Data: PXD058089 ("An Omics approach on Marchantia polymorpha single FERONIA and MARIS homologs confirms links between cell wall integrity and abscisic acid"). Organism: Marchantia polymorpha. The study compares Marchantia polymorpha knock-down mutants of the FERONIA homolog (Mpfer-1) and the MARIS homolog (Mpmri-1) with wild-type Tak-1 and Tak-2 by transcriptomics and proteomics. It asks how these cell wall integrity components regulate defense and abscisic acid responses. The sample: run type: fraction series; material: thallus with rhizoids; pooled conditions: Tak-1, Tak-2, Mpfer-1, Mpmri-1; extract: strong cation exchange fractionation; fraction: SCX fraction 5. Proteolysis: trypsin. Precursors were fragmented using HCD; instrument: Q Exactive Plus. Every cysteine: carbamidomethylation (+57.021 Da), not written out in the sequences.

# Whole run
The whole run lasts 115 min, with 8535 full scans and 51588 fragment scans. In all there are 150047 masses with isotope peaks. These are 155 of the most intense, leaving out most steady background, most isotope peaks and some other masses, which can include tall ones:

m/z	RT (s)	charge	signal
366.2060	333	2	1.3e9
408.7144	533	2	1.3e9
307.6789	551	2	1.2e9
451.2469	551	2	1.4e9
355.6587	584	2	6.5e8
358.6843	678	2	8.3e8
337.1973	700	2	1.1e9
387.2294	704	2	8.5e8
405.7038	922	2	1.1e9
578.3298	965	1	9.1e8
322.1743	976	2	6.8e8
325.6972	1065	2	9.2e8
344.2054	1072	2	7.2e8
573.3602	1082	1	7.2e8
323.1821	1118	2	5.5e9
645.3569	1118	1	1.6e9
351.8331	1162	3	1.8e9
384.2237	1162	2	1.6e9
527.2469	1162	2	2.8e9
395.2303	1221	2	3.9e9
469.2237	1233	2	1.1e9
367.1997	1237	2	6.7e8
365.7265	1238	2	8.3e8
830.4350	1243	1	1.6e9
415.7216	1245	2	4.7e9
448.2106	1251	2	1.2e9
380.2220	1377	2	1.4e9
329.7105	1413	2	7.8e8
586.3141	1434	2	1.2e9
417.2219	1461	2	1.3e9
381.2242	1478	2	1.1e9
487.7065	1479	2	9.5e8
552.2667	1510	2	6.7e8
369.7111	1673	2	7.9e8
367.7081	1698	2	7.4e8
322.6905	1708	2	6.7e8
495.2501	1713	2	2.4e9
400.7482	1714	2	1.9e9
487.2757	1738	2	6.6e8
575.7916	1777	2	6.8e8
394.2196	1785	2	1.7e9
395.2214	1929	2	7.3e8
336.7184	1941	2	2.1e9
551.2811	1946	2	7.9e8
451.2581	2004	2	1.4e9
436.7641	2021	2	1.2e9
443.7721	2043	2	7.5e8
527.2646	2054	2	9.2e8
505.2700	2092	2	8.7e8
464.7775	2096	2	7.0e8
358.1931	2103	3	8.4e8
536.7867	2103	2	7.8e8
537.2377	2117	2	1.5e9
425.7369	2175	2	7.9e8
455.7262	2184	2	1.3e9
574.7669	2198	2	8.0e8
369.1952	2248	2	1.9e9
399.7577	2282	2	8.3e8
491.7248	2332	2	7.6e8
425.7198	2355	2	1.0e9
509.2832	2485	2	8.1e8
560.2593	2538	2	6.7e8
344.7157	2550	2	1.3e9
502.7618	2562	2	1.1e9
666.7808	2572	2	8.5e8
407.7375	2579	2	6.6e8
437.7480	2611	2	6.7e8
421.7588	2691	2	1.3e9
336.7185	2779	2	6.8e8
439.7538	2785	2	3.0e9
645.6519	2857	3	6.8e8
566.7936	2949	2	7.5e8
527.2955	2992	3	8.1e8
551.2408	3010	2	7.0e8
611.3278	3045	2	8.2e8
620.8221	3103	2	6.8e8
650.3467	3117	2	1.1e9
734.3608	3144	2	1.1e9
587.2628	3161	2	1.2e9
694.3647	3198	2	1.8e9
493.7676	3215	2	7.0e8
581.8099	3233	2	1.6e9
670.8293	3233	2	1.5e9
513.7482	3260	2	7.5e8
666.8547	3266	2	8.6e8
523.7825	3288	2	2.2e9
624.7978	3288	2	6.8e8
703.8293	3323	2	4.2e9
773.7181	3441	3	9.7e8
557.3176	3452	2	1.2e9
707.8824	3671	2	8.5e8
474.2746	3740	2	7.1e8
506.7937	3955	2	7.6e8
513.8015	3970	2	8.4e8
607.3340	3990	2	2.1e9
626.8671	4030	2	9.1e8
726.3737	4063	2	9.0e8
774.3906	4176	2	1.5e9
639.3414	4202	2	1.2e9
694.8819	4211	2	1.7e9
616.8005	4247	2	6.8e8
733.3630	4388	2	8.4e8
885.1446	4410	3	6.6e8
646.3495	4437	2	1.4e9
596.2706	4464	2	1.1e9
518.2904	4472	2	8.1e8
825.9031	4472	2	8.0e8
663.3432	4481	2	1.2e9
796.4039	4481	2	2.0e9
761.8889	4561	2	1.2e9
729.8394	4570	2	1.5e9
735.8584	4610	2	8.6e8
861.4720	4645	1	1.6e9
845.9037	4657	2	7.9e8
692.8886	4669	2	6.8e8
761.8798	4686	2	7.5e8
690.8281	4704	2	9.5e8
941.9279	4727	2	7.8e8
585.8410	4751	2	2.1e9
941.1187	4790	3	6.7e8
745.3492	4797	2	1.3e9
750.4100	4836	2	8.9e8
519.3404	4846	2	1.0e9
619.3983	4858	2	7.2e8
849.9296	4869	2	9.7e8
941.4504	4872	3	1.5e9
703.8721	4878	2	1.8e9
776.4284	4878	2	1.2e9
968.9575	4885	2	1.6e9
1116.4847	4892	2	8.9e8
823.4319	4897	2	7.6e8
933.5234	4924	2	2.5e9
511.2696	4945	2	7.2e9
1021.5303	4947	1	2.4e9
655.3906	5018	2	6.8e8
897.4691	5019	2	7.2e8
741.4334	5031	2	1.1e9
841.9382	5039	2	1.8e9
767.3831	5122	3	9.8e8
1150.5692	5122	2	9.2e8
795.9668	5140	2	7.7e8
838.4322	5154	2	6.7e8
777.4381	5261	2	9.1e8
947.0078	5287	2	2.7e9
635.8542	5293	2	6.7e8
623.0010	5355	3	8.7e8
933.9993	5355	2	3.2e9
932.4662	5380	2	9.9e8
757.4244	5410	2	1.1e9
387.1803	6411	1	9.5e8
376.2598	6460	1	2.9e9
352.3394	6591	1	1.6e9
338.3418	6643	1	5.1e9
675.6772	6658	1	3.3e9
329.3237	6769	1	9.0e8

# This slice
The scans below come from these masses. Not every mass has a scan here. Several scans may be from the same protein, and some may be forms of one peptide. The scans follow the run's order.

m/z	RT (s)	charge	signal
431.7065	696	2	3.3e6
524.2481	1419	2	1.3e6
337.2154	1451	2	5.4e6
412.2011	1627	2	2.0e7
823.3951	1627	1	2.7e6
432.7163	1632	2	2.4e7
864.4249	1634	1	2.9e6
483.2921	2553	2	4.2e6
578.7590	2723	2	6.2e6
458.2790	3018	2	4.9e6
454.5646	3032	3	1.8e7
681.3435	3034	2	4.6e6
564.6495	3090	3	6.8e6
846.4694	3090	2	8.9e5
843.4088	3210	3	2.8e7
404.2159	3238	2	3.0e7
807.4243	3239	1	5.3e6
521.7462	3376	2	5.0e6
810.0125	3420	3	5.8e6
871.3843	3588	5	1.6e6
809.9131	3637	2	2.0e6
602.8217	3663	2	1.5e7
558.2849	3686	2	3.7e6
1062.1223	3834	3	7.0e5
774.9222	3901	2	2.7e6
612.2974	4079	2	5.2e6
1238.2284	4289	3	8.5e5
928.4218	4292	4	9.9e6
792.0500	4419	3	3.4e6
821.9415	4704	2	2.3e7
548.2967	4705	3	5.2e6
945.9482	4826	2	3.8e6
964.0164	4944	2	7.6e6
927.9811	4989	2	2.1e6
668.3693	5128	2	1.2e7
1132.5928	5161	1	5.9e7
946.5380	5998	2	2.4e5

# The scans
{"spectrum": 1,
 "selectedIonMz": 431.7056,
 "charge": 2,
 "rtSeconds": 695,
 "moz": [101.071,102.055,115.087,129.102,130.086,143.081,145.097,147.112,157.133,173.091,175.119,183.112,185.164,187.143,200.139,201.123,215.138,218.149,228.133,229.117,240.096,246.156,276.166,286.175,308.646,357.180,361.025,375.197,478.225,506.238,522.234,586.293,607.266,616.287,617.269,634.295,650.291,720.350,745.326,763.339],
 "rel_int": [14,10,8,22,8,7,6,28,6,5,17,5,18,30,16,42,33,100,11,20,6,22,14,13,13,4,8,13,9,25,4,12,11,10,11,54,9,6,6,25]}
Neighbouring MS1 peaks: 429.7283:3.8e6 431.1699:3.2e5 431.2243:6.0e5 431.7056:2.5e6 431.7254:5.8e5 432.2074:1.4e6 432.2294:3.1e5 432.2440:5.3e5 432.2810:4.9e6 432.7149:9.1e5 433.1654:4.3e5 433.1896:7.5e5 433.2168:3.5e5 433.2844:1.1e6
Hits:
* VEQMEAR (confidence 90%)
Matched peaks:
- 101.07: imm Q
- 102.06: imm E
- 175.12: y(1)
- 201.12: a(2)
- 229.12: b(2)
- 246.16: y(2)
- 308.65: y(5)-H2O^2+
- 357.18: b(3)
- 375.20: y(3)
- 506.24: y(4)
- 616.29: y(5)-H2O
- 634.30: y(5)
- 745.33: y(6)-H2O
- 763.34: y(6)

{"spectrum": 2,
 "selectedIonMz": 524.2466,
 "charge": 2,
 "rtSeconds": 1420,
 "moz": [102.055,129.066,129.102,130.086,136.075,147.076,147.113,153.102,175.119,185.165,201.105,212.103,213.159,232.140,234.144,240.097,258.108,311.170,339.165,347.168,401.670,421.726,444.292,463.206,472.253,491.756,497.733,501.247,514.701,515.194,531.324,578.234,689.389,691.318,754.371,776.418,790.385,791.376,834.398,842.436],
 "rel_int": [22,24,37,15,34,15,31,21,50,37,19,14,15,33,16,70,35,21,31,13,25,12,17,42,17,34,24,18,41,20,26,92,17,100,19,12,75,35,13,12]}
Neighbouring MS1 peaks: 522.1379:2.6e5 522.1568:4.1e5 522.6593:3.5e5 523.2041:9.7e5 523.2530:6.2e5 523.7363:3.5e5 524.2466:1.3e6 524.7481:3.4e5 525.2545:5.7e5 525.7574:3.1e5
Hits:
* EQVLDCQR (confidence 99%)
Matched peaks:
- 102.06: a(1)
- 175.12: y(1)
- 185.17: internal-VL-CO
- 213.16: internal-VL
- 240.10: b(2)-H2O
- 258.11: b(2)
- 339.17: b(3)-H2O
- 463.21: y(3)
- 578.23: y(4)
- 691.32: y(5)
- 790.39: y(6)

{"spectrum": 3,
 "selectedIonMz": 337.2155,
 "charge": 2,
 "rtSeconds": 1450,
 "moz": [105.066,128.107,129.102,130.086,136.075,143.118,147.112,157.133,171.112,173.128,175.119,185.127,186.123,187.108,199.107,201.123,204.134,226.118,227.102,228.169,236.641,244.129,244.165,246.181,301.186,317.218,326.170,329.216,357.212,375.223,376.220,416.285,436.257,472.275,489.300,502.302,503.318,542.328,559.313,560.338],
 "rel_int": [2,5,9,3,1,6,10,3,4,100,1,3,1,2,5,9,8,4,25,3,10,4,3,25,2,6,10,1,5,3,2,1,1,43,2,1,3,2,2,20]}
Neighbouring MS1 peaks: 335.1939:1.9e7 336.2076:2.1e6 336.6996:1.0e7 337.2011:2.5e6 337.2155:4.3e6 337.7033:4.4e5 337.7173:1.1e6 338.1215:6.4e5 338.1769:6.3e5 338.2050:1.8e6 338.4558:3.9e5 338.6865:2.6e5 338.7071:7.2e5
Hits:
* IGSVLGK (confidence 60%)
* IGSVIGK (confidence 35%)
Matched peaks (best match):
- 129.10: y(1)-H2O
- 130.09: y(1)-NH3
- 143.12: a(2)
- 147.11: y(1)
- 171.11: b(2)
- 186.12: y(2)-H2O
- 187.11: y(2)-NH3
- 204.13: y(2)
- 317.22: y(3)
- 329.22: a(4)
- 357.21: b(4)
- 416.29: y(4)
- 503.32: y(5)
- 542.33: y(6)-H2O
- 560.34: y(6)

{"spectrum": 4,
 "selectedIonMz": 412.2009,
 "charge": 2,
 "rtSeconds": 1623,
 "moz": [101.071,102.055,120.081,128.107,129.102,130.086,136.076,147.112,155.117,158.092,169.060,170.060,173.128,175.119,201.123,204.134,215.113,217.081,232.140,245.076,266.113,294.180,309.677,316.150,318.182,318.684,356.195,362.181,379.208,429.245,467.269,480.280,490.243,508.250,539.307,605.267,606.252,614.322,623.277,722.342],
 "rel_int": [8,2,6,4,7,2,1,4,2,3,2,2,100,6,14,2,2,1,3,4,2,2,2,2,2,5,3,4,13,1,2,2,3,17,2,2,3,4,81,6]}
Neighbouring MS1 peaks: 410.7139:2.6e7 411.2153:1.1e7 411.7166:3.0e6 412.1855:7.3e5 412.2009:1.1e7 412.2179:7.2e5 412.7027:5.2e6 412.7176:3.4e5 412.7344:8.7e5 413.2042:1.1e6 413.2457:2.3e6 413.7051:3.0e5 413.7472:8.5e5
Hits:
* TVDEFGR (confidence 99%)
Matched peaks:
- 102.06: imm E
- 120.08: imm F
- 158.09: y(1)-NH3
- 173.13: a(2)
- 175.12: y(1)
- 201.12: b(2)
- 215.11: y(2)-NH3
- 217.08: internal-DE-CO
- 232.14: y(2)
- 245.08: internal-DE
- 316.15: b(3)
- 362.18: y(3)-NH3
- 379.21: y(3)
- 490.24: y(4)-H2O
- 508.25: y(4)
- 605.27: y(5)-H2O
- 606.25: y(5)-NH3
- 623.28: y(5)
- 722.34: y(6)

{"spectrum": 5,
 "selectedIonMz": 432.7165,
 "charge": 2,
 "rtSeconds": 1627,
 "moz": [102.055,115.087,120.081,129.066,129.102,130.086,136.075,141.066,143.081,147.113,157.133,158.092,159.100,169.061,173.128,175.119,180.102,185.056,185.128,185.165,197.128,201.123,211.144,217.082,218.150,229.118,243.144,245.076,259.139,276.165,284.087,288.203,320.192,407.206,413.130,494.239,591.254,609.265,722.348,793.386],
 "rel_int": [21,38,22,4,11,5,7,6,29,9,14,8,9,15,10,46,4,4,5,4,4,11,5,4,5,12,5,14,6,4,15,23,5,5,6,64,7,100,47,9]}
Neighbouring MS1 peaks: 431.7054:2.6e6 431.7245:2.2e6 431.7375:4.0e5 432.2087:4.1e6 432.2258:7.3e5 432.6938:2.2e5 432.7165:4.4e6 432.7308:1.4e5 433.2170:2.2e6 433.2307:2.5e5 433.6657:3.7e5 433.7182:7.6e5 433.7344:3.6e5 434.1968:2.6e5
Hits:
* AAIDSMTR (confidence 99%)
Matched peaks:
- 115.09: a(2)
- 143.08: b(2)
- 157.13: internal-AI-CO
- 158.09: y(1)-NH3
- 175.12: y(1)
- 185.13: internal-AI
- 201.12: internal-ID-CO
- 229.12: internal-ID
- 259.14: y(2)-NH3
- 276.17: y(2)
- 407.21: y(3)
- 494.24: y(4)
- 591.25: y(5)-H2O
- 609.27: y(5)
- 722.35: y(6)
- 793.39: y(7)

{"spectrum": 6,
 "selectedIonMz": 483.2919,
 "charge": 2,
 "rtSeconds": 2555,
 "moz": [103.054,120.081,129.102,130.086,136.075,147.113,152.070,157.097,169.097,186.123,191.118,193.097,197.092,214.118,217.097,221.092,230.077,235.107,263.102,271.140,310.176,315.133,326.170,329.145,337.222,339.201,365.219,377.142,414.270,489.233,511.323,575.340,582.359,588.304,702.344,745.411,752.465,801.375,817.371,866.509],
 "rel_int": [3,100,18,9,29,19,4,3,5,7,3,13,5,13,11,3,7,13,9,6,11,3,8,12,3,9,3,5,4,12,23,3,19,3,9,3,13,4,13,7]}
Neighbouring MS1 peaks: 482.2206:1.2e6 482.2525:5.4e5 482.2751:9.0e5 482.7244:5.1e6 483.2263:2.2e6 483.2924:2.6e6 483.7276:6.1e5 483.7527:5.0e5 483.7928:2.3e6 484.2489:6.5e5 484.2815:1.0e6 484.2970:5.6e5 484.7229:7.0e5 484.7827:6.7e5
Hits:
* VNGIAPGPIK (confidence 99%)
Matched peaks:
- 129.10: y(1)-H2O
- 130.09: y(1)-NH3
- 147.11: y(1)
- 186.12: a(2)
- 197.09: b(2)-NH3
- 214.12: b(2)
- 271.14: b(3)
- 339.20: internal-GIAP
- 365.22: internal-PGPI
- 414.27: y(4)
- 511.32: y(5)
- 582.36: y(6)
- 752.47: y(8)
- 866.51: y(9)

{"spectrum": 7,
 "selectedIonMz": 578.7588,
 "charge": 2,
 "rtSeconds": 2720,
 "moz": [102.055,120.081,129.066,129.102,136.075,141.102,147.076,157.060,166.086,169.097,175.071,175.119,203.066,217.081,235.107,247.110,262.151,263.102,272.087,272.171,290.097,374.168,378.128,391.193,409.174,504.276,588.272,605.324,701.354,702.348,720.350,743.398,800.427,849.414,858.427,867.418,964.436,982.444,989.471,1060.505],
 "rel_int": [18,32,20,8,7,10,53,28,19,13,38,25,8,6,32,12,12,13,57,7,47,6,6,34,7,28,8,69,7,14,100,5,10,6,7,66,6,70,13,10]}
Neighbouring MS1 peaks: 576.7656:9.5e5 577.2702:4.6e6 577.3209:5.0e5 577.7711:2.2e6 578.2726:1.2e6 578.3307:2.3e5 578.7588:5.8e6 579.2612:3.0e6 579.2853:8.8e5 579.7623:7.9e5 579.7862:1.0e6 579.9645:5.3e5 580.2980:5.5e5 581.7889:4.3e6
Hits:
* SSDFDTLSER (confidence 99%)
Matched peaks:
- 102.06: imm E
- 120.08: imm F
- 147.08: a(2)
- 157.06: b(2)-H2O
- 175.07: b(2)
- 175.12: y(1)
- 203.07: internal-SD
- 217.08: internal-DT
- 235.11: internal-DF-CO
- 263.10: internal-DF
- 272.09: b(3)-H2O
- 290.10: b(3)
- 374.17: y(3)-NH3
- 378.13: internal-DFD
- 391.19: y(3)
- 504.28: y(4)
- 605.32: y(5)
- 720.35: y(6)
- 849.41: y(7)-H2O
- 867.42: y(7)
- 964.44: y(8)-H2O
- 982.44: y(8)

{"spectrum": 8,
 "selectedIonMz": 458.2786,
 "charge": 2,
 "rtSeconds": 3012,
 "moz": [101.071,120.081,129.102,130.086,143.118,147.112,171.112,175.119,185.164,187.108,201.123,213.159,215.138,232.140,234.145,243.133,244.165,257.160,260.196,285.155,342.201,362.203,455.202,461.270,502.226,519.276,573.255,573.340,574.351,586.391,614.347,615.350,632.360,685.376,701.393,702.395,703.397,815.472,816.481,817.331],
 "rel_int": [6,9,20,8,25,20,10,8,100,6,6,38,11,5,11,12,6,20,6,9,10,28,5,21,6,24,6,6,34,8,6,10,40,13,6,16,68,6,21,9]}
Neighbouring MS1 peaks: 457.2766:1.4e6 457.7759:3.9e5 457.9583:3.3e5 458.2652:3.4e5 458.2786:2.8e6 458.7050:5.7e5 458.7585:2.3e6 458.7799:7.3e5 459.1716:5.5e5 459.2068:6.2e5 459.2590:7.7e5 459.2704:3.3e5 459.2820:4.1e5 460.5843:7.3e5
Hits:
* VLELVGASK (confidence 99%)
Matched peaks:
- 129.10: y(1)-H2O
- 130.09: y(1)-NH3
- 147.11: y(1)
- 185.16: a(2)
- 213.16: b(2)
- 215.14: internal-LE-CO
- 234.15: y(2)
- 243.13: internal-LE
- 342.20: b(3)
- 362.20: y(4)
- 461.27: y(5)
- 574.35: y(6)
- 703.40: y(7)
- 816.48: y(8)

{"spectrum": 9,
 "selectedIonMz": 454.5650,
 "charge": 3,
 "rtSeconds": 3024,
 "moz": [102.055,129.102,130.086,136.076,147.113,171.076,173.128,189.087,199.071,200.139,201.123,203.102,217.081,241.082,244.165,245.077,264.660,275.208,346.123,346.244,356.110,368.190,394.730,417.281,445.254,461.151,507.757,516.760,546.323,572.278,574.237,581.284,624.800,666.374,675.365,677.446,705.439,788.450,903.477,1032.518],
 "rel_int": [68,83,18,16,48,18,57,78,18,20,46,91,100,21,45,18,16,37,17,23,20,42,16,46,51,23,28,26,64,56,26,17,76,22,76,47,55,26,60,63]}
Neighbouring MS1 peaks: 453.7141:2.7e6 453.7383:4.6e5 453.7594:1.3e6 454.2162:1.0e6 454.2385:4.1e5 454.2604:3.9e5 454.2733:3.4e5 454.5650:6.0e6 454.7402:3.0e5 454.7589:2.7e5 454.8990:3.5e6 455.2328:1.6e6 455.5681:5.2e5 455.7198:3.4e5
Hits:
* LSEEDLEEAAKK (confidence 99%)
Matched peaks:
- 102.06: imm E
- 129.10: y(1)-H2O
- 130.09: y(1)-NH3
- 147.11: y(1)
- 173.13: a(2)
- 189.09: internal-SE-CO
- 199.07: internal-SE-H2O
- 200.14: internal-AK
- 201.12: b(2)
- 217.08: internal-SE
- 245.08: internal-ED
- 264.66: y(5)-H2O^2+
- 275.21: y(2)
- 346.12: internal-SEE
- 346.24: y(3)
- 394.73: y(7)^2+
- 417.28: y(4)
- 461.15: internal-SEED
- 507.76: y(9)-H2O^2+
- 516.76: y(9)^2+
- 546.32: y(5)
- 572.28: y(10)-H2O^2+
- 574.24: b(5)
- 581.28: y(10)^2+
- 624.80: y(11)^2+
- 675.37: y(6)
- 788.45: y(7)
- 903.48: y(8)
- 1032.52: y(9)

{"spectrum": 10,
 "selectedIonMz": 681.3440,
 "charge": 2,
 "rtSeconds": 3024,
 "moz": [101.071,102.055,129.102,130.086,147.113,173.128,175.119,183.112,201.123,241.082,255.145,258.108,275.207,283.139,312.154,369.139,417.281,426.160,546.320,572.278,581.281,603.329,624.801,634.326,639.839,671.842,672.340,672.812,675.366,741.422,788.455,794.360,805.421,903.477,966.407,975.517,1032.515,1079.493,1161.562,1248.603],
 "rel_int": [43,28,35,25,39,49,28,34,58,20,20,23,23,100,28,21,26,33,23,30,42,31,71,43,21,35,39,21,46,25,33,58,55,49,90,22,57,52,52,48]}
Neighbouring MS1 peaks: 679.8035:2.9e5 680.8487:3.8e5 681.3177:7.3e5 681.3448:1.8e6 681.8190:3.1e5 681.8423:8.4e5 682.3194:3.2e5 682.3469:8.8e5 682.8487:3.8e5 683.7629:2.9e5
Same neutral mass as scan 9, at another charge and at about the same time. Shared peaks include scan 9's y(4), y(5), y(6), y(7), y(8), y(9), y(10)^2+ and y(11)^2+.
Hits:
* LSEEDLEEAAKK (confidence 99%)
Matched peaks:
- 102.06: imm E
- 129.10: y(1)-H2O
- 130.09: y(1)-NH3
- 147.11: y(1)
- 173.13: a(2)
- 183.11: b(2)-H2O
- 201.12: b(2)
- 275.21: y(2)
- 312.15: b(3)-H2O
- 417.28: y(4)
- 546.32: y(5)
- 572.28: y(10)-H2O^2+
- 581.28: y(10)^2+
- 624.80: y(11)^2+
- 672.34: prec-H2O^2+
- 675.37: y(6)
- 788.46: y(7)
- 903.48: y(8)
- 1032.52: y(9)
- 1161.56: y(10)
- 1248.60: y(11)

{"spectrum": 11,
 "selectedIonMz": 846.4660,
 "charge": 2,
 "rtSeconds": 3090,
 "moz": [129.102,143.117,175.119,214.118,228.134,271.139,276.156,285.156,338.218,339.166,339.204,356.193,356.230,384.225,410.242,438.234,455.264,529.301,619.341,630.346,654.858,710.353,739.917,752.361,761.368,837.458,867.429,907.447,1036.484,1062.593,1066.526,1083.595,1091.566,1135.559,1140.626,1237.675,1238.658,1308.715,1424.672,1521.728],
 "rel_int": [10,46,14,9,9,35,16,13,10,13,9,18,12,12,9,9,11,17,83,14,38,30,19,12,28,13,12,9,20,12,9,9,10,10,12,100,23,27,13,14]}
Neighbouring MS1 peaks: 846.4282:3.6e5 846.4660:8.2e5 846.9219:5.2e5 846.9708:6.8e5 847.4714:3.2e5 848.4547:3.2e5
Relative to scan 6, the neutral mass is about 726.35 Da heavier. Shared peaks include scan 6's b(2) and b(3). Shifted by that mass: scan 6's y(4) to 1140.63 (y(11) here), y(5) to 1237.68 (y(12) here), y(6) to 1308.72 (y(13) here).
Hits:
* VNGIAPGPIKDTPGVEK (confidence 90%)
Matched peaks:
- 129.10: y(1)-H2O
- 214.12: b(2)
- 271.14: b(3)
- 276.16: y(2)
- 285.16: internal-NGI
- 339.20: internal-GIAP
- 356.19: internal-NGIA
- 356.23: a(4)
- 384.23: b(4)
- 438.23: b(5)-NH3
- 455.26: b(5)
- 529.30: y(5)
- 619.34: y(12)^2+
- 630.35: y(6)
- 654.86: y(13)^2+
- 739.92: y(15)^2+
- 837.46: prec-H2O^2+
- 1062.59: b(11)
- 1083.60: y(10)
- 1140.63: y(11)
- 1237.68: y(12)
- 1308.72: y(13)

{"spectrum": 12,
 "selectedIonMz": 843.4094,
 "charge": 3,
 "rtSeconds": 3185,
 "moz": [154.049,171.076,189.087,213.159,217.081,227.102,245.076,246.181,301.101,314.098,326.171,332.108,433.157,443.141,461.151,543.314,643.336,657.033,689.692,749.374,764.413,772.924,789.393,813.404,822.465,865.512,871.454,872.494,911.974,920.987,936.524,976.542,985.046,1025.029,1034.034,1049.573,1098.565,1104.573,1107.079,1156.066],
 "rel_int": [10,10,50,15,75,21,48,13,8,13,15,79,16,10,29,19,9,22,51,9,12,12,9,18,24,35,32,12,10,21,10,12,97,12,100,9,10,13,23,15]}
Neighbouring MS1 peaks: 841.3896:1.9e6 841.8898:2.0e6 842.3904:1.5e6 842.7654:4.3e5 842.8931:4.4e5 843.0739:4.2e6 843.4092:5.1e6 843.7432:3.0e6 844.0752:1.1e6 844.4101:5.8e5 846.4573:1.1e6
Hits: unidentified

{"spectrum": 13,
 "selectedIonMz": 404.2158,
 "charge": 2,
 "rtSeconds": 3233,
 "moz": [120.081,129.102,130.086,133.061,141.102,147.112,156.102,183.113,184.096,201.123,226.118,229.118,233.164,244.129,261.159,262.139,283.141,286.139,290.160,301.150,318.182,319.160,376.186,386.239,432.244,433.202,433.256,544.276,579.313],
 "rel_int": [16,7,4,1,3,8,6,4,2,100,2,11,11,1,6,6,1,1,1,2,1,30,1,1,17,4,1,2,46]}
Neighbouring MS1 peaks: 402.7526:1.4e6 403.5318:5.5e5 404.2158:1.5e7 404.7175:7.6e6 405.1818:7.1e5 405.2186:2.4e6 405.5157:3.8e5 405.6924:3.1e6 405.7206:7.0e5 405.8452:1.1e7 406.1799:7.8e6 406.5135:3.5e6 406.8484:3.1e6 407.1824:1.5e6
Hits:
* DIFLGDK (confidence 99%)
Matched peaks:
- 120.08: imm F
- 129.10: y(1)-H2O
- 130.09: y(1)-NH3
- 147.11: y(1)
- 201.12: a(2)
- 229.12: b(2)
- 233.16: internal-IF-CO
- 244.13: y(2)-H2O
- 261.16: internal-IF
- 262.14: y(2)
- 286.14: internal-LGD
- 290.16: y(5)^2+
- 301.15: y(3)-H2O
- 318.18: internal-FLG
- 319.16: y(3)
- 376.19: b(3)
- 432.24: y(4)
- 579.31: y(5)

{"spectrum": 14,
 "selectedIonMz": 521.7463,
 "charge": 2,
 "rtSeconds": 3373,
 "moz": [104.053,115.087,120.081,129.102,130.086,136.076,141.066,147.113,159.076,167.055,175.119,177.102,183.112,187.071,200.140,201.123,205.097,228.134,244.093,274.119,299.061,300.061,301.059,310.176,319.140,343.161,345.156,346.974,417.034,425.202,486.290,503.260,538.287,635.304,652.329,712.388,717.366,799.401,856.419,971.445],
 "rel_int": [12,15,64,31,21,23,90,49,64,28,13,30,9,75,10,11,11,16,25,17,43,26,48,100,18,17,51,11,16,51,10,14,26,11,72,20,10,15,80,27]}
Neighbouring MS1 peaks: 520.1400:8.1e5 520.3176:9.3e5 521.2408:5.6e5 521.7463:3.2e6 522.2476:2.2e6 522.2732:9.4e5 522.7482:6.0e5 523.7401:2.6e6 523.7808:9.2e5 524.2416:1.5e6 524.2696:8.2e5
Hits:
* ADGFNIDYK (confidence 99%)
Matched peaks:
- 120.08: imm F
- 129.10: y(1)-H2O
- 130.09: y(1)-NH3
- 136.08: imm Y
- 147.11: y(1)
- 159.08: a(2)
- 177.10: internal-GF-CO
- 187.07: b(2)
- 200.14: internal-NI-CO
- 205.10: internal-GF
- 228.13: internal-NI
- 244.09: b(3)
- 310.18: y(2)
- 319.14: internal-GFN
- 343.16: internal-NID
- 425.20: y(3)
- 538.29: y(4)
- 635.30: y(5)-NH3
- 652.33: y(5)
- 799.40: y(6)
- 856.42: y(7)
- 971.45: y(8)

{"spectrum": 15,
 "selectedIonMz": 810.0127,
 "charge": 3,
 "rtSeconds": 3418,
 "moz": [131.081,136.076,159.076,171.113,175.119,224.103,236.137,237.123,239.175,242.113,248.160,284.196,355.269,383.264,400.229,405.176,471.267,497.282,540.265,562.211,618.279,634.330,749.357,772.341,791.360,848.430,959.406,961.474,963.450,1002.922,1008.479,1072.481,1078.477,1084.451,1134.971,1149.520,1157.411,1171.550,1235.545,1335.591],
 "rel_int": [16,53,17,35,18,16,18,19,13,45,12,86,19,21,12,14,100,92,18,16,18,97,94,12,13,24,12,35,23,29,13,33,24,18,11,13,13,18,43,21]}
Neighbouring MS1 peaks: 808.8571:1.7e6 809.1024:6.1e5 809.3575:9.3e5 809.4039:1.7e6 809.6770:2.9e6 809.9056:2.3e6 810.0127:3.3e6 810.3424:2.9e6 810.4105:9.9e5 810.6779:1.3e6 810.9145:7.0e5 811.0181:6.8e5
Hits: unassigned
A peptide near this m/z would explain some peaks: VALVYGQM[Oxidation]NEPPGAR [z=2] - b(2) 171.11, y(1) 175.12, b(3) 284.20, b(4) 383.26, y(4) 400.23, y(5) 497.28, y(10) 1072.48, y(11) 1235.55

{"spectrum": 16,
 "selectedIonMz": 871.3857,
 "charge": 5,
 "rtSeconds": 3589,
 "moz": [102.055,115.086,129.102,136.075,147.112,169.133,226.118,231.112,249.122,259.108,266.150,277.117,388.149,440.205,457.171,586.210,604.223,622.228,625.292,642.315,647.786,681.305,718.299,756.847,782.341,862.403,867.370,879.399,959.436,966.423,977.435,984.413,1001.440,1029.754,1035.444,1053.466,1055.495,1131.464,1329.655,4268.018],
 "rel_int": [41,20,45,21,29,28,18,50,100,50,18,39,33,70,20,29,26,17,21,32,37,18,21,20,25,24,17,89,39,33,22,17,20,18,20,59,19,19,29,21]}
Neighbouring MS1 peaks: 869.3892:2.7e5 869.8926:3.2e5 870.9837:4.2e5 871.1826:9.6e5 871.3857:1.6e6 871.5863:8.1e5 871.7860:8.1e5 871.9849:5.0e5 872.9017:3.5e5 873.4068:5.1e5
Hits: no peptide assigned

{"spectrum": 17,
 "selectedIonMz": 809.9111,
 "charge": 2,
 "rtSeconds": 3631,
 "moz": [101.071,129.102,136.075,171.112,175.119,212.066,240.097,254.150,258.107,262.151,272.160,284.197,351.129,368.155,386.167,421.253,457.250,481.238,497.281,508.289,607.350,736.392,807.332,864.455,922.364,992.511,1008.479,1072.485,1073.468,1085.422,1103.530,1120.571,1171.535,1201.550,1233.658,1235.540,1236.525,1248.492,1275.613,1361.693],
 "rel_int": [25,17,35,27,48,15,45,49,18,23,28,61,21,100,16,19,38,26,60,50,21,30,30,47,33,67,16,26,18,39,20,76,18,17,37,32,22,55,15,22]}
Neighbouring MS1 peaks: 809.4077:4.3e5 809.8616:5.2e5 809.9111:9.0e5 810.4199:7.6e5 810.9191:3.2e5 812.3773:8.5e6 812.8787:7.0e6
Hits:
* EQQLQQQEVSFVR (confidence 99%)
Matched peaks:
- 101.07: imm Q
- 175.12: y(1)
- 240.10: b(2)-H2O
- 258.11: b(2)
- 368.16: b(3)-H2O
- 386.17: b(3)
- 421.25: y(3)
- 481.24: b(4)-H2O
- 508.29: y(4)
- 607.35: y(5)
- 736.39: y(6)
- 864.46: y(7)
- 992.51: y(8)
- 1103.53: y(9)-NH3
- 1120.57: y(9)
- 1233.66: y(10)
- 1361.69: y(11)
Likely also present: GTLVYYDGQMNDSR [z=2] - y(2) 262.15, b(3) 272.16, y(7) 807.33, y(8) 922.36, y(9) 1085.42, y(10) 1248.49

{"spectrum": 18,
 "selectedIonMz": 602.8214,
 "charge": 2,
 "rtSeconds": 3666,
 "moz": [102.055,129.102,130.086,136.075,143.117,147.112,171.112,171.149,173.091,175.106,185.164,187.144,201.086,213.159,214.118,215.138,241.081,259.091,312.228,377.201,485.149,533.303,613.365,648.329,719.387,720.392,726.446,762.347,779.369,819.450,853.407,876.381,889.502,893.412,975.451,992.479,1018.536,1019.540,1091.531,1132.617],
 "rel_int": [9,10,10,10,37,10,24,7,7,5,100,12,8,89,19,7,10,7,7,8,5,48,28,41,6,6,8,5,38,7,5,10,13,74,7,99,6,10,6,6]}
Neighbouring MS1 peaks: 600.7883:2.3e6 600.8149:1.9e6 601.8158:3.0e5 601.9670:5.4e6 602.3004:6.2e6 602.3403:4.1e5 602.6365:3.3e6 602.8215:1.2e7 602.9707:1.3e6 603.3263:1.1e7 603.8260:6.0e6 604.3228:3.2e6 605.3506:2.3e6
Hits:
* LVVNMDGTVTR (confidence 99%)
Matched peaks:
- 185.16: a(2)
- 213.16: b(2)
- 214.12: internal-VN
- 312.23: b(3)
- 533.30: y(5)
- 648.33: y(6)
- 762.35: y(7)-NH3
- 779.37: y(7)
- 876.38: y(8)-NH3
- 893.41: y(8)
- 975.45: y(9)-NH3
- 992.48: y(9)
Likely also present: VAEEEDLEAVDKVTEK [z=3] - y(1) 147.11, b(2) 171.11, y(3) 377.20, y(6) 719.39, y(8) 889.50, y(9) 1018.54

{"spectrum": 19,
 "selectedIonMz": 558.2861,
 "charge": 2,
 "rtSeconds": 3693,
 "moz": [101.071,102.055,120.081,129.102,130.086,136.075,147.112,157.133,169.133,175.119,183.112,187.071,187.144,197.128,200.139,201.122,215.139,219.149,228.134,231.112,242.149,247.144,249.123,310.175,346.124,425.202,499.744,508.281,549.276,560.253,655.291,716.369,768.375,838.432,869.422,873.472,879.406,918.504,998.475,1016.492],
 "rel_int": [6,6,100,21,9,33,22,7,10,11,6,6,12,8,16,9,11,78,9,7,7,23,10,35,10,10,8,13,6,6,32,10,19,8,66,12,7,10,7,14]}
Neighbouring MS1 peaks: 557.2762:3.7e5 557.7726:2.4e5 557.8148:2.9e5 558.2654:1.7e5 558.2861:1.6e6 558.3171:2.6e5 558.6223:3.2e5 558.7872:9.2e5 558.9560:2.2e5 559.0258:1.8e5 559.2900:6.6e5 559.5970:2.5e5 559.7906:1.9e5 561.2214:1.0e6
Hits:
* VFTITEDYK (confidence 99%)
Matched peaks:
- 102.06: imm E
- 120.08: imm F
- 129.10: y(1)-H2O
- 130.09: y(1)-NH3
- 136.08: imm Y
- 147.11: y(1)
- 187.14: internal-TI-CO
- 197.13: internal-TI-H2O
- 215.14: internal-TI
- 219.15: a(2)
- 231.11: internal-FT-H2O
- 247.14: b(2)
- 249.12: internal-FT
- 310.18: y(2)
- 346.12: internal-TED
- 425.20: y(3)
- 499.74: y(8)-H2O^2+
- 549.28: prec-H2O^2+
- 655.29: y(5)
- 768.38: y(6)
- 869.42: y(7)
- 998.48: y(8)-H2O
- 1016.49: y(8)

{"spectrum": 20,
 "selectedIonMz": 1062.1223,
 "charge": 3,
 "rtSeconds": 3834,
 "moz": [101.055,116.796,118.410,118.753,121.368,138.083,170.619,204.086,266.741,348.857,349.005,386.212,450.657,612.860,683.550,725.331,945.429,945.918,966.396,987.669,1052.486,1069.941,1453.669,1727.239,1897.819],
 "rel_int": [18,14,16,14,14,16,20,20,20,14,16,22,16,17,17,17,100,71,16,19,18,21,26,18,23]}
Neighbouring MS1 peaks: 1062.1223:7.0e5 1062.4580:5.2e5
Hits:
* VAGYDDENSEDVPVEDGDEDEKVQYPNR selected as M+1 (confidence 60%)
Matched peaks:
- 386.21: y(3)
- 725.33: y(12)^2+
- 945.43: y(16)^2+
- 1052.49: y(18)^2+

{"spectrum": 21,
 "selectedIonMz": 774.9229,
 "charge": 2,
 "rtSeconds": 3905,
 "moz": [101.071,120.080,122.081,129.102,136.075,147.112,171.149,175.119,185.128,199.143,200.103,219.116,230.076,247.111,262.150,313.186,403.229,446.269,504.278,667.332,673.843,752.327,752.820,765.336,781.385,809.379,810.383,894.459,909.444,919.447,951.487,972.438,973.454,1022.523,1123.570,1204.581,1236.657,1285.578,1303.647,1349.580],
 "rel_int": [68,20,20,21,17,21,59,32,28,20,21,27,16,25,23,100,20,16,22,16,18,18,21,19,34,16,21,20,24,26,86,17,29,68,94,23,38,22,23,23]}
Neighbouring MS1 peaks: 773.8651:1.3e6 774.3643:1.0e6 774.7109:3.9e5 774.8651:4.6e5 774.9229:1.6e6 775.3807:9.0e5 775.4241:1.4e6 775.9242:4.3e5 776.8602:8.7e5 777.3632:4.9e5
Hits:
* IAQLTAGINYTAGQK (confidence 99%)
Matched peaks:
- 101.07: imm Q
- 129.10: y(1)-H2O
- 136.08: imm Y
- 147.11: y(1)
- 185.13: b(2)
- 200.10: internal-AQ
- 313.19: b(3)
- 403.23: y(4)
- 504.28: y(5)
- 667.33: y(6)
- 781.39: y(7)
- 894.46: y(8)
- 951.49: y(9)
- 1022.52: y(10)
- 1123.57: y(11)
- 1236.66: y(12)
Likely also present: VVDNFYM[Oxidation]TDAISR [z=2] - y(1) 175.12, b(2) 199.14, y(2) 262.15, y(4) 446.27, y(7) 809.38, y(8) 972.44, b(11) 1285.58

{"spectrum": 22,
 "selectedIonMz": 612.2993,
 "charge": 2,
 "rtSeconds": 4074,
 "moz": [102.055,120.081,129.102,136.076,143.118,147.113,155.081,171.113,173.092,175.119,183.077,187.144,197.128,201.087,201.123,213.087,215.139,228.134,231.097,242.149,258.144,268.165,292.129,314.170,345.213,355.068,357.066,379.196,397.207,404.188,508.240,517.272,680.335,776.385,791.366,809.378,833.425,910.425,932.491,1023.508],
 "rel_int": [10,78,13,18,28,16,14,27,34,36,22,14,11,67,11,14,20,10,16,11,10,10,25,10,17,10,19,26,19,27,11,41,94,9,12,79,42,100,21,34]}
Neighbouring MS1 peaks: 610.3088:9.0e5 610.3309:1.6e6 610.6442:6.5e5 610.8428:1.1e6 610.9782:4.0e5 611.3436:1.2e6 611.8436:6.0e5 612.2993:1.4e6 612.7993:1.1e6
Hits:
* EALTEYLNDR (confidence 99%)
Matched peaks:
- 102.06: a(1)
- 136.08: imm Y
- 173.09: a(2)
- 175.12: y(1)
- 183.08: b(2)-H2O
- 187.14: internal-LT-CO
- 197.13: internal-LT-H2O
- 201.09: b(2)
- 213.09: internal-TE-H2O
- 215.14: internal-LT
- 228.13: internal-LN
- 231.10: internal-TE
- 314.17: b(3)
- 397.21: b(4)-H2O
- 404.19: y(3)
- 517.27: y(4)
- 680.34: y(5)
- 791.37: y(6)-H2O
- 809.38: y(6)
- 910.43: y(7)
- 1023.51: y(8)

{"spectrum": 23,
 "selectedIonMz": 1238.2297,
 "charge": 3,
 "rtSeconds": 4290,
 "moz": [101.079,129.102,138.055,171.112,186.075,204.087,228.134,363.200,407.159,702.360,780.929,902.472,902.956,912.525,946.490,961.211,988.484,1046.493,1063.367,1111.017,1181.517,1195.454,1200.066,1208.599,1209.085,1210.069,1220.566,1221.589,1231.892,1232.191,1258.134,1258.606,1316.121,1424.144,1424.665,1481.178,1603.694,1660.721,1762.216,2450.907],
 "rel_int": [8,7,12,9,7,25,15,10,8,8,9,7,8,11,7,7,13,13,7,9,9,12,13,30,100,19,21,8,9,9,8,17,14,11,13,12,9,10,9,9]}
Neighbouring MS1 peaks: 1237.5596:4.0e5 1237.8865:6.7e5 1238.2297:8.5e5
Hits:
* VAGYDDENSEDVPVEDGDEDEKVQ[Deamidated]YPNRVELGK selected as M+2 (confidence 80%)
* VAGYDDENSEDVPVEDGDEDEKVQYPN[Deamidated]RVELGK selected as M+2 (confidence 10%)
Matched peaks (best match):
- 129.10: y(1)-H2O
- 171.11: b(2)
- 228.13: b(3)
- 902.96: y(15)^2+
- 912.53: y(8)
- 1046.49: y(18)^2+
- 1111.02: y(19)^2+
- 1200.07: y(21)-H2O^2+
- 1209.09: y(21)^2+
- 1258.61: y(22)^2+
- 1316.12: y(23)^2+
- 1481.18: y(26)^2+
- 1660.72: y(29)^2+

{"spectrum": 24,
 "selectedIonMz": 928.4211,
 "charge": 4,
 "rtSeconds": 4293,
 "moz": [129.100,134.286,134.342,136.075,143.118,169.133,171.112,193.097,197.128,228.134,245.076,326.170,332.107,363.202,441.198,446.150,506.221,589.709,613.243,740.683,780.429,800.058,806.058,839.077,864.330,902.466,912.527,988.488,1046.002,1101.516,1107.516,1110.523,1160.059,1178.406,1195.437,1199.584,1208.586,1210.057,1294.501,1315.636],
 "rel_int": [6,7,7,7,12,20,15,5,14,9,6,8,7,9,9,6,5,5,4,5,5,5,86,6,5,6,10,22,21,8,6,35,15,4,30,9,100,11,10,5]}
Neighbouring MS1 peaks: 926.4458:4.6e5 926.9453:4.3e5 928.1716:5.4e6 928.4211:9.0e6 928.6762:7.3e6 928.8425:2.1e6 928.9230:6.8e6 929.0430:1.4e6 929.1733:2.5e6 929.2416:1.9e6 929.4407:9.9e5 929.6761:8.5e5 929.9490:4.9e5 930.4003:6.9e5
Hits:
* VAGYDDENSEDVPVEDGDEDEKVQYPNRVELGK selected as M+1 (confidence 90%)
Matched peaks:
- 129.10: y(1)-H2O
- 136.08: imm Y
- 143.12: a(2)
- 169.13: internal-VP-CO
- 171.11: b(2)
- 197.13: internal-VP
- 228.13: b(3)
- 245.08: internal-DE
- 326.17: internal-PVE
- 332.11: internal-SED
- 441.20: internal-EDVP
- 446.15: internal-DENS
- 506.22: b(5)
- 613.24: internal-PVEDGD
- 740.68: y(19)^3+
- 780.43: y(13)^2+
- 806.06: y(21)^3+
- 839.08: y(22)^3+
- 864.33: b(8)
- 902.47: y(15)^2+
- 912.53: y(8)
- 988.49: y(17)^2+
- 1046.00: y(18)^2+
- 1101.52: y(19)-H2O^2+
- 1110.52: y(19)^2+
- 1160.06: y(20)^2+
- 1178.41: b(11)-NH3
- 1195.44: b(11)
- 1199.58: y(21)-H2O^2+
- 1208.59: y(21)^2+
- 1294.50: b(12)
- 1315.64: y(23)^2+

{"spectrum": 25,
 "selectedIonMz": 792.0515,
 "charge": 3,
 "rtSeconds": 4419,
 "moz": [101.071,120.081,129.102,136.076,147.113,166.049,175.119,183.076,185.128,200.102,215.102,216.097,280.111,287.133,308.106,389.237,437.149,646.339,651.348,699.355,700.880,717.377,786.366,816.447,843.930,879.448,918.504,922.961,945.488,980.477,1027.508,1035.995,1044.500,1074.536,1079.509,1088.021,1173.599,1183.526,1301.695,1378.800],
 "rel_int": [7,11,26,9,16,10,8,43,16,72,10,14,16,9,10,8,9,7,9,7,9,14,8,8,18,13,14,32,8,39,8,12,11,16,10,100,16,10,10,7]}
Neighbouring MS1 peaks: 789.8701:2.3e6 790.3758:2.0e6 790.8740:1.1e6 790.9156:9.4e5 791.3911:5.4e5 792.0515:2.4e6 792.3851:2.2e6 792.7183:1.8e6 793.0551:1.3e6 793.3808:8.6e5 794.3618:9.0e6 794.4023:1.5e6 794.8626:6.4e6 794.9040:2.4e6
Hits:
* AQSQDSAGNDVKVEEVAQELEK (confidence 99%)
Matched peaks:
- 101.07: imm Q
- 129.10: y(1)-H2O
- 147.11: y(1)
- 183.08: b(2)-NH3
- 200.10: b(2)
- 215.10: internal-DV
- 216.10: internal-QS
- 287.13: b(3)
- 389.24: y(3)
- 646.34: y(5)
- 651.35: y(11)^2+
- 700.88: y(12)^2+
- 717.38: y(6)
- 786.37: prec-NH3^3+
- 816.45: y(7)
- 843.93: y(15)^2+
- 879.45: y(16)^2+
- 922.96: y(17)^2+
- 945.49: y(8)
- 980.48: y(18)^2+
- 1036.00: y(19)-NH3^2+
- 1044.50: y(19)^2+
- 1074.54: y(9)
- 1079.51: y(20)-NH3^2+
- 1088.02: y(20)^2+
- 1173.60: y(10)
- 1183.53: b(12)-H2O
- 1301.70: y(11)

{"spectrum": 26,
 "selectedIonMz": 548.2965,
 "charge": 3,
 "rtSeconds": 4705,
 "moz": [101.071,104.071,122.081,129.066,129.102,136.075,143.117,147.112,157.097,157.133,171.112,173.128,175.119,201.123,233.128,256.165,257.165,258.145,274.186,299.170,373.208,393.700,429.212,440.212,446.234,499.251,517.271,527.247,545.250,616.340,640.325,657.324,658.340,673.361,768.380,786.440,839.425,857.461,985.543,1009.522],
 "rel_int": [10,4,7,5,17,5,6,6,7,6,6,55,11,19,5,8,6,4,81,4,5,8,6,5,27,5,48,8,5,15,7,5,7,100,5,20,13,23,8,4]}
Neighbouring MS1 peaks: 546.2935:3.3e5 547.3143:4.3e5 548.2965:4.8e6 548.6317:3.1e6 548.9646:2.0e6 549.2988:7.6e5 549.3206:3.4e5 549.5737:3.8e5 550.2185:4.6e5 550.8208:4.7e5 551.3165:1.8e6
Hits:
* SLGTEGIQAIGVAGDVR (confidence 99%)
Matched peaks:
- 101.07: imm Q
- 129.07: internal-AG
- 129.10: internal-GV-CO
- 143.12: internal-LG-CO
- 157.10: internal-GV
- 171.11: internal-LG
- 173.13: a(2)
- 175.12: y(1)
- 201.12: b(2)
- 258.15: b(3)
- 274.19: y(2)
- 299.17: internal-GIQ
- 429.21: y(4)-NH3
- 446.23: y(4)
- 517.27: y(5)
- 527.25: b(6)-H2O
- 545.25: b(6)
- 616.34: y(6)
- 640.33: b(7)-H2O
- 658.34: b(7)
- 673.36: y(7)
- 768.38: b(8)-H2O
- 786.44: y(8)
- 839.43: b(9)-H2O
- 985.54: y(10)
- 1009.52: b(11)-H2O

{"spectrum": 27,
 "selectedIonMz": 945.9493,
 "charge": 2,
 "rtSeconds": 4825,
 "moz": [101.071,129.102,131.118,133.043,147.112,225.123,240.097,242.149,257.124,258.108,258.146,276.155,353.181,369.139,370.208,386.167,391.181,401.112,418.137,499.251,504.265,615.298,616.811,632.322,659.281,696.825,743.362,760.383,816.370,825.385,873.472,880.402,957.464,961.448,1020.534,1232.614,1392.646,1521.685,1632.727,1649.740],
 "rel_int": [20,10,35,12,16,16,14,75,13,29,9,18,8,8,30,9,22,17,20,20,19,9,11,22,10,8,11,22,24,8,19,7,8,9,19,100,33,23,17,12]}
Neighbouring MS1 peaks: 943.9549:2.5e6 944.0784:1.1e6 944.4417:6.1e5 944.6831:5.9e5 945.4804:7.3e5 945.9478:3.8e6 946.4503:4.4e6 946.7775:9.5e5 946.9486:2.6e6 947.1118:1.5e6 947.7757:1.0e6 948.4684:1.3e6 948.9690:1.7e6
Hits:
* LQQECPDFLQQLDEK (confidence 99%)
Matched peaks:
- 101.07: imm Q
- 129.10: y(1)-H2O
- 133.04: imm C(cam)
- 147.11: y(1)
- 225.12: b(2)-NH3
- 240.10: internal-QE-H2O
- 242.15: b(2)
- 257.12: internal-QQ
- 258.11: internal-QE
- 258.15: y(2)-H2O
- 276.16: y(2)
- 353.18: b(3)-NH3
- 370.21: b(3)
- 386.17: internal-QQE
- 391.18: y(3)
- 418.14: internal-QEC
- 499.25: b(4)
- 504.27: y(4)
- 615.30: y(5)-NH3
- 616.81: y(10)^2+
- 632.32: y(5)
- 659.28: b(5)
- 696.83: y(11)^2+
- 743.36: y(6)-NH3
- 760.38: y(6)
- 816.37: y(13)-H2O^2+
- 873.47: y(7)
- 880.40: y(14)-H2O^2+
- 1020.53: y(8)
- 1232.61: y(10)
- 1392.65: y(11)
- 1521.69: y(12)
- 1632.73: y(13)-NH3
- 1649.74: y(13)

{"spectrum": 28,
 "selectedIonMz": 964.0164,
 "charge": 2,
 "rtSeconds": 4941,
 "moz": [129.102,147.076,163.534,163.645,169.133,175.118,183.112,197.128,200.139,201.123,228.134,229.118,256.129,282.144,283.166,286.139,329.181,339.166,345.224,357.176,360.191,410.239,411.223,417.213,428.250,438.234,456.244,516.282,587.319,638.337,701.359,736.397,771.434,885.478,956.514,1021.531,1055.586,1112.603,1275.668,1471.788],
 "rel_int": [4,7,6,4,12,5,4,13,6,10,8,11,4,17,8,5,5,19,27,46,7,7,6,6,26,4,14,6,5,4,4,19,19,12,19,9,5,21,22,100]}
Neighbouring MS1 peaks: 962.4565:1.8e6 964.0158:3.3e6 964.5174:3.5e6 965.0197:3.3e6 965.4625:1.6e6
Hits:
* EVAGVPVYGVANPTIDGIR (confidence 99%)
Matched peaks:
- 169.13: internal-VP-CO
- 175.12: y(1)
- 197.13: internal-VP
- 201.12: a(2)
- 228.13: internal-VAG
- 229.12: b(2)
- 282.14: b(3)-H2O
- 286.14: internal-IDG
- 329.18: a(4)
- 339.17: b(4)-H2O
- 345.22: y(3)
- 357.18: b(4)
- 360.19: internal-PVY
- 417.21: internal-PVYG
- 428.25: a(5)
- 438.23: b(5)-H2O
- 456.24: b(5)
- 516.28: internal-PVYGV
- 587.32: internal-PVYGVA
- 638.34: y(12)^2+
- 736.40: y(14)^2+
- 771.43: y(7)
- 885.48: y(8)
- 956.51: y(9)
- 1055.59: y(10)
- 1112.60: y(11)
- 1275.67: y(12)
- 1471.79: y(14)

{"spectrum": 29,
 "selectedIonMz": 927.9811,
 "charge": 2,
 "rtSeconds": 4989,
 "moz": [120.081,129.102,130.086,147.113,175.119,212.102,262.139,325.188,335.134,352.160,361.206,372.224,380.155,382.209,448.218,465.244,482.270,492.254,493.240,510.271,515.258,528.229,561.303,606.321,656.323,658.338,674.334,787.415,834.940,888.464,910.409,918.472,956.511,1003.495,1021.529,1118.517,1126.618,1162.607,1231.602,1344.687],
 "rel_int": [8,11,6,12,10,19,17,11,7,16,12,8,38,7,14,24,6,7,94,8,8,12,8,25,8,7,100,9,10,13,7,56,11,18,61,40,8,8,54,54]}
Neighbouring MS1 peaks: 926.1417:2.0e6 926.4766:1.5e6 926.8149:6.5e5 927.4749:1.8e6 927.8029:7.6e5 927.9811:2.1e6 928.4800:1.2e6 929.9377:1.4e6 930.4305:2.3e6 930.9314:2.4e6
Hits:
* QGPNILLDDTLPSEVDK selected as M+1 (confidence 99%)
Matched peaks:
- 129.10: y(1)-H2O
- 130.09: y(1)-NH3
- 147.11: y(1)
- 212.10: internal-PN
- 262.14: y(2)
- 325.19: internal-PNI
- 361.21: y(3)
- 380.16: b(4)-NH3
- 382.21: internal-GPNI
- 482.27: a(5)
- 492.25: b(5)-H2O
- 493.24: b(5)-NH3
- 510.27: b(5)
- 528.23: internal-PSEVD
- 606.32: b(6)-NH3
- 656.32: y(6)-H2O
- 674.33: y(6)
- 787.42: y(7)
- 834.94: y(15)^2+
- 888.46: y(8)
- 918.47: prec-H2O^2+
- 1003.50: y(9)
- 1118.52: y(10)
- 1162.61: b(11)-H2O
- 1231.60: y(11)
- 1344.69: y(12)

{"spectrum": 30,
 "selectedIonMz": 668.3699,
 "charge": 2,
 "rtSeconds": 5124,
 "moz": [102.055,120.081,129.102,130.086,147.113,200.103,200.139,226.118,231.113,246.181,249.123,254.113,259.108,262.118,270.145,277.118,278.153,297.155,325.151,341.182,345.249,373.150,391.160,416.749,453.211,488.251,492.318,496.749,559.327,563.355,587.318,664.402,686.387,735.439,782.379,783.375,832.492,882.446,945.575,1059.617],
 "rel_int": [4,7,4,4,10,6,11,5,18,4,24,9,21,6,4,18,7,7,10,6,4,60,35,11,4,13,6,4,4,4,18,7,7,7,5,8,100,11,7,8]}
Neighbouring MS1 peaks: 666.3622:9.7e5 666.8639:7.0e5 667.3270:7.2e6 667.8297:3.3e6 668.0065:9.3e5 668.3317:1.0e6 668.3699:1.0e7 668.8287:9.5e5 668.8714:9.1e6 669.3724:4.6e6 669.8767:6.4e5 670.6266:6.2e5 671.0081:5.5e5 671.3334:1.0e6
Hits:
* EFNLPATAFVVK (confidence 99%)
Matched peaks:
- 102.06: a(1)
- 120.08: imm F
- 129.10: y(1)-H2O
- 130.09: y(1)-NH3
- 147.11: y(1)
- 246.18: y(2)
- 249.12: a(2)
- 259.11: b(2)-H2O
- 262.12: internal-FN
- 270.15: internal-PAT
- 277.12: b(2)
- 341.18: internal-PATA
- 345.25: y(3)
- 373.15: b(3)-H2O
- 391.16: b(3)
- 416.75: y(8)^2+
- 488.25: internal-PATAF
- 492.32: y(4)
- 563.36: y(5)
- 587.32: internal-PATAFV
- 664.40: y(6)
- 735.44: y(7)
- 832.49: y(8)
- 945.58: y(9)
- 1059.62: y(10)

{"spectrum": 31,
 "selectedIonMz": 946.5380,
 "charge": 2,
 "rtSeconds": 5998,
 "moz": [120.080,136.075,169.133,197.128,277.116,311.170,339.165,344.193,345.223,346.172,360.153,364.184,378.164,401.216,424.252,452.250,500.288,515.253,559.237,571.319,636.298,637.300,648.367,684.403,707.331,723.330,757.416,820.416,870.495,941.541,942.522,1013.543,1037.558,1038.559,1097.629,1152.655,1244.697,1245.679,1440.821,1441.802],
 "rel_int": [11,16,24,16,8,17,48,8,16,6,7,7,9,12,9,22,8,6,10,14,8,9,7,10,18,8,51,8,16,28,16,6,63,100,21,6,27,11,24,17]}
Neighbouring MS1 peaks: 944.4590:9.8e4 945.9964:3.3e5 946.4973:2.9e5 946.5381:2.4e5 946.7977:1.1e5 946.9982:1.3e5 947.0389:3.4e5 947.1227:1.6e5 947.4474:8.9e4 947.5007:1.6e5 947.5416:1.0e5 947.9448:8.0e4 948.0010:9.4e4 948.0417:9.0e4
Hits:
* [Gln->pyro-Glu]-QVGALPVFGVAIPTVDGIR (confidence 90%)
Matched peaks:
- 120.08: imm F
- 311.17: a(4)
- 339.17: b(4)
- 344.19: internal-PVF
- 345.22: y(3)
- 401.22: internal-PVFG
- 424.25: a(5)
- 452.25: b(5)
- 500.29: internal-PVFGV
- 571.32: internal-PVFGVA
- 648.37: b(7)
- 757.42: y(7)
- 870.50: y(8)
- 941.54: y(9)
- 1097.63: y(11)
- 1244.70: y(12)
- 1440.82: y(14)

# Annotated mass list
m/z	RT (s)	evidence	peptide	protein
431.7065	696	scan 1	VEQMEAR	Tyrosine specific protein phosphatases domain-containing protein (A0AAF6AXD3)
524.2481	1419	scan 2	EQVLDCQR	TauD/TfdA-like domain-containing protein (A0A176W2M6)
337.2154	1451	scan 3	IGSVLGK (I or L uncertain)	Tyrosine specific protein phosphatases domain-containing protein (A0AAF6AXD3)
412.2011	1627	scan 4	TVDEFGR	2,4-dienoyl-CoA reductase [(3E)-enoyl-CoA-producing] (A0A176VKY1)
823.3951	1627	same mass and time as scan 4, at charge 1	TVDEFGR	2,4-dienoyl-CoA reductase [(3E)-enoyl-CoA-producing] (A0A176VKY1)
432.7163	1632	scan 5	AAIDSMTR	2,4-dienoyl-CoA reductase [(3E)-enoyl-CoA-producing] (A0A176VKY1)
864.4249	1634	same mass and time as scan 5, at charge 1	AAIDSMTR	2,4-dienoyl-CoA reductase [(3E)-enoyl-CoA-producing] (A0A176VKY1)
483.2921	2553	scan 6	VNGIAPGPIK	2,4-dienoyl-CoA reductase [(3E)-enoyl-CoA-producing] (A0A176VKY1)
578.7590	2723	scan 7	SSDFDTLSER	Tyrosine specific protein phosphatases domain-containing protein (A0AAF6AXD3)
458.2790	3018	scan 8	VLELVGASK	Tyrosine specific protein phosphatases domain-containing protein (A0AAF6AXD3)
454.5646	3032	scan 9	LSEEDLEEAAKK	Uncharacterized protein (A0A176WNS5)
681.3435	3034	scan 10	LSEEDLEEAAKK	Uncharacterized protein (A0A176WNS5)
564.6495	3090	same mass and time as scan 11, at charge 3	VNGIAPGPIKDTPGVEK	2,4-dienoyl-CoA reductase [(3E)-enoyl-CoA-producing] (A0A176VKY1)
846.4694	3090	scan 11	VNGIAPGPIKDTPGVEK	2,4-dienoyl-CoA reductase [(3E)-enoyl-CoA-producing] (A0A176VKY1)
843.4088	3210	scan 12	unlabelled	-
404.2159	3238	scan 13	DIFLGDK	2,4-dienoyl-CoA reductase [(3E)-enoyl-CoA-producing] (A0A176VKY1)
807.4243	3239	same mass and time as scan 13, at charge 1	DIFLGDK	2,4-dienoyl-CoA reductase [(3E)-enoyl-CoA-producing] (A0A176VKY1)
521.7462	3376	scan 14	ADGFNIDYK	Tyrosine specific protein phosphatases domain-containing protein (A0AAF6AXD3)
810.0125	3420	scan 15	unlabelled	-
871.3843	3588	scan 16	unlabelled	-
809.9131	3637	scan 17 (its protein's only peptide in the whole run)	EQQLQQQEVSFVR	Alpha-ketoglutarate-dependent dioxygenase AlkB-like domain-containing protein (A0A176WLM8) (rests on one peptide)
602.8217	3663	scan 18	LVVNMDGTVTR	2,4-dienoyl-CoA reductase [(3E)-enoyl-CoA-producing] (A0A176VKY1)
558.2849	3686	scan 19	VFTITEDYK	Tyrosine specific protein phosphatases domain-containing protein (A0AAF6AXD3)
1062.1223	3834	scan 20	VAGYDDENSEDVPVEDGDEDEKVQYPNR selected as M+1 (uncertain)	Uncharacterized protein (A0A176WNS5), if the peptide is right
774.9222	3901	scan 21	IAQLTAGINYTAGQK	Stress-response A/B barrel domain-containing protein (A0A176VXP8)
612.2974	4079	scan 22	EALTEYLNDR	Stress-response A/B barrel domain-containing protein (A0A176VXP8)
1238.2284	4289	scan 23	VAGYDDENSEDVPVEDGDEDEKVQ[Deamidated]YPNRVELGK selected as M+2 (uncertain)	Uncharacterized protein (A0A176WNS5)
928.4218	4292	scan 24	VAGYDDENSEDVPVEDGDEDEKVQYPNRVELGK selected as M+1	Uncharacterized protein (A0A176WNS5)
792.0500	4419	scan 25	AQSQDSAGNDVKVEEVAQELEK	Uncharacterized protein (A0A176VV83)
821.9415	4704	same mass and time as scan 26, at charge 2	SLGTEGIQAIGVAGDVR	2,4-dienoyl-CoA reductase [(3E)-enoyl-CoA-producing] (A0A176VKY1)
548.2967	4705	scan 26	SLGTEGIQAIGVAGDVR	2,4-dienoyl-CoA reductase [(3E)-enoyl-CoA-producing] (A0A176VKY1)
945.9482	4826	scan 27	LQQECPDFLQQLDEK	TauD/TfdA-like domain-containing protein (A0A176W2M6)
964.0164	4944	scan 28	EVAGVPVYGVANPTIDGIR	Tyrosine specific protein phosphatases domain-containing protein (A0AAF6AXD3)
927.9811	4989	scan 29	QGPNILLDDTLPSEVDK selected as M+1	SNU114 homolog (A0A2R6XMT2)
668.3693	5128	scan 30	EFNLPATAFVVK	Uncharacterized protein (A0A176WNS5)
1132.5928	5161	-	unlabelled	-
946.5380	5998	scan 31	[Gln->pyro-Glu]-QVGALPVFGVAIPTVDGIR	Tyrosine specific protein phosphatases domain-containing protein (A0AAF6AXD3)

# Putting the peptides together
- Scans 1, 3, 7, 8, 14, 19, 28 and 31: 8 peptides of Tyrosine specific protein phosphatases domain-containing protein (Mp_3g04400, A0AAF6AXD3). These scans cover residues 50-68, 70-78, 124-130, 468-486, 619-628, 842-850, 869-875 and 1043-1051 of its 1267 residues.
- Scans 2 and 27: 2 peptides of TauD/TfdA-like domain-containing protein (AXG93_815s1170, A0A176W2M6). These scans cover residues 156-170 and 284-291 of its 436 residues.
- Scans 4, 5, 6, 11, 13, 18 and 26: 7 peptides of 2,4-dienoyl-CoA reductase [(3E)-enoyl-CoA-producing] (AXG93_517s1190, A0A176VKY1). These scans cover residues 57-73, 85-91, 175-182 and 196-230 of its 293 residues.
- Scans 9, 10, 23, 24 and 30: 3 peptides of Uncharacterized protein (AXG93_1658s1030, A0A176WNS5). These scans cover residues 132-143, 192-203 and 294-326 of its 490 residues. Scan 20 may belong here too.
- Scans 21 and 22: 2 peptides of Stress-response A/B barrel domain-containing protein (AXG93_2931s1700, A0A176VXP8). These scans cover residues 65-74 and 153-167 of its 243 residues.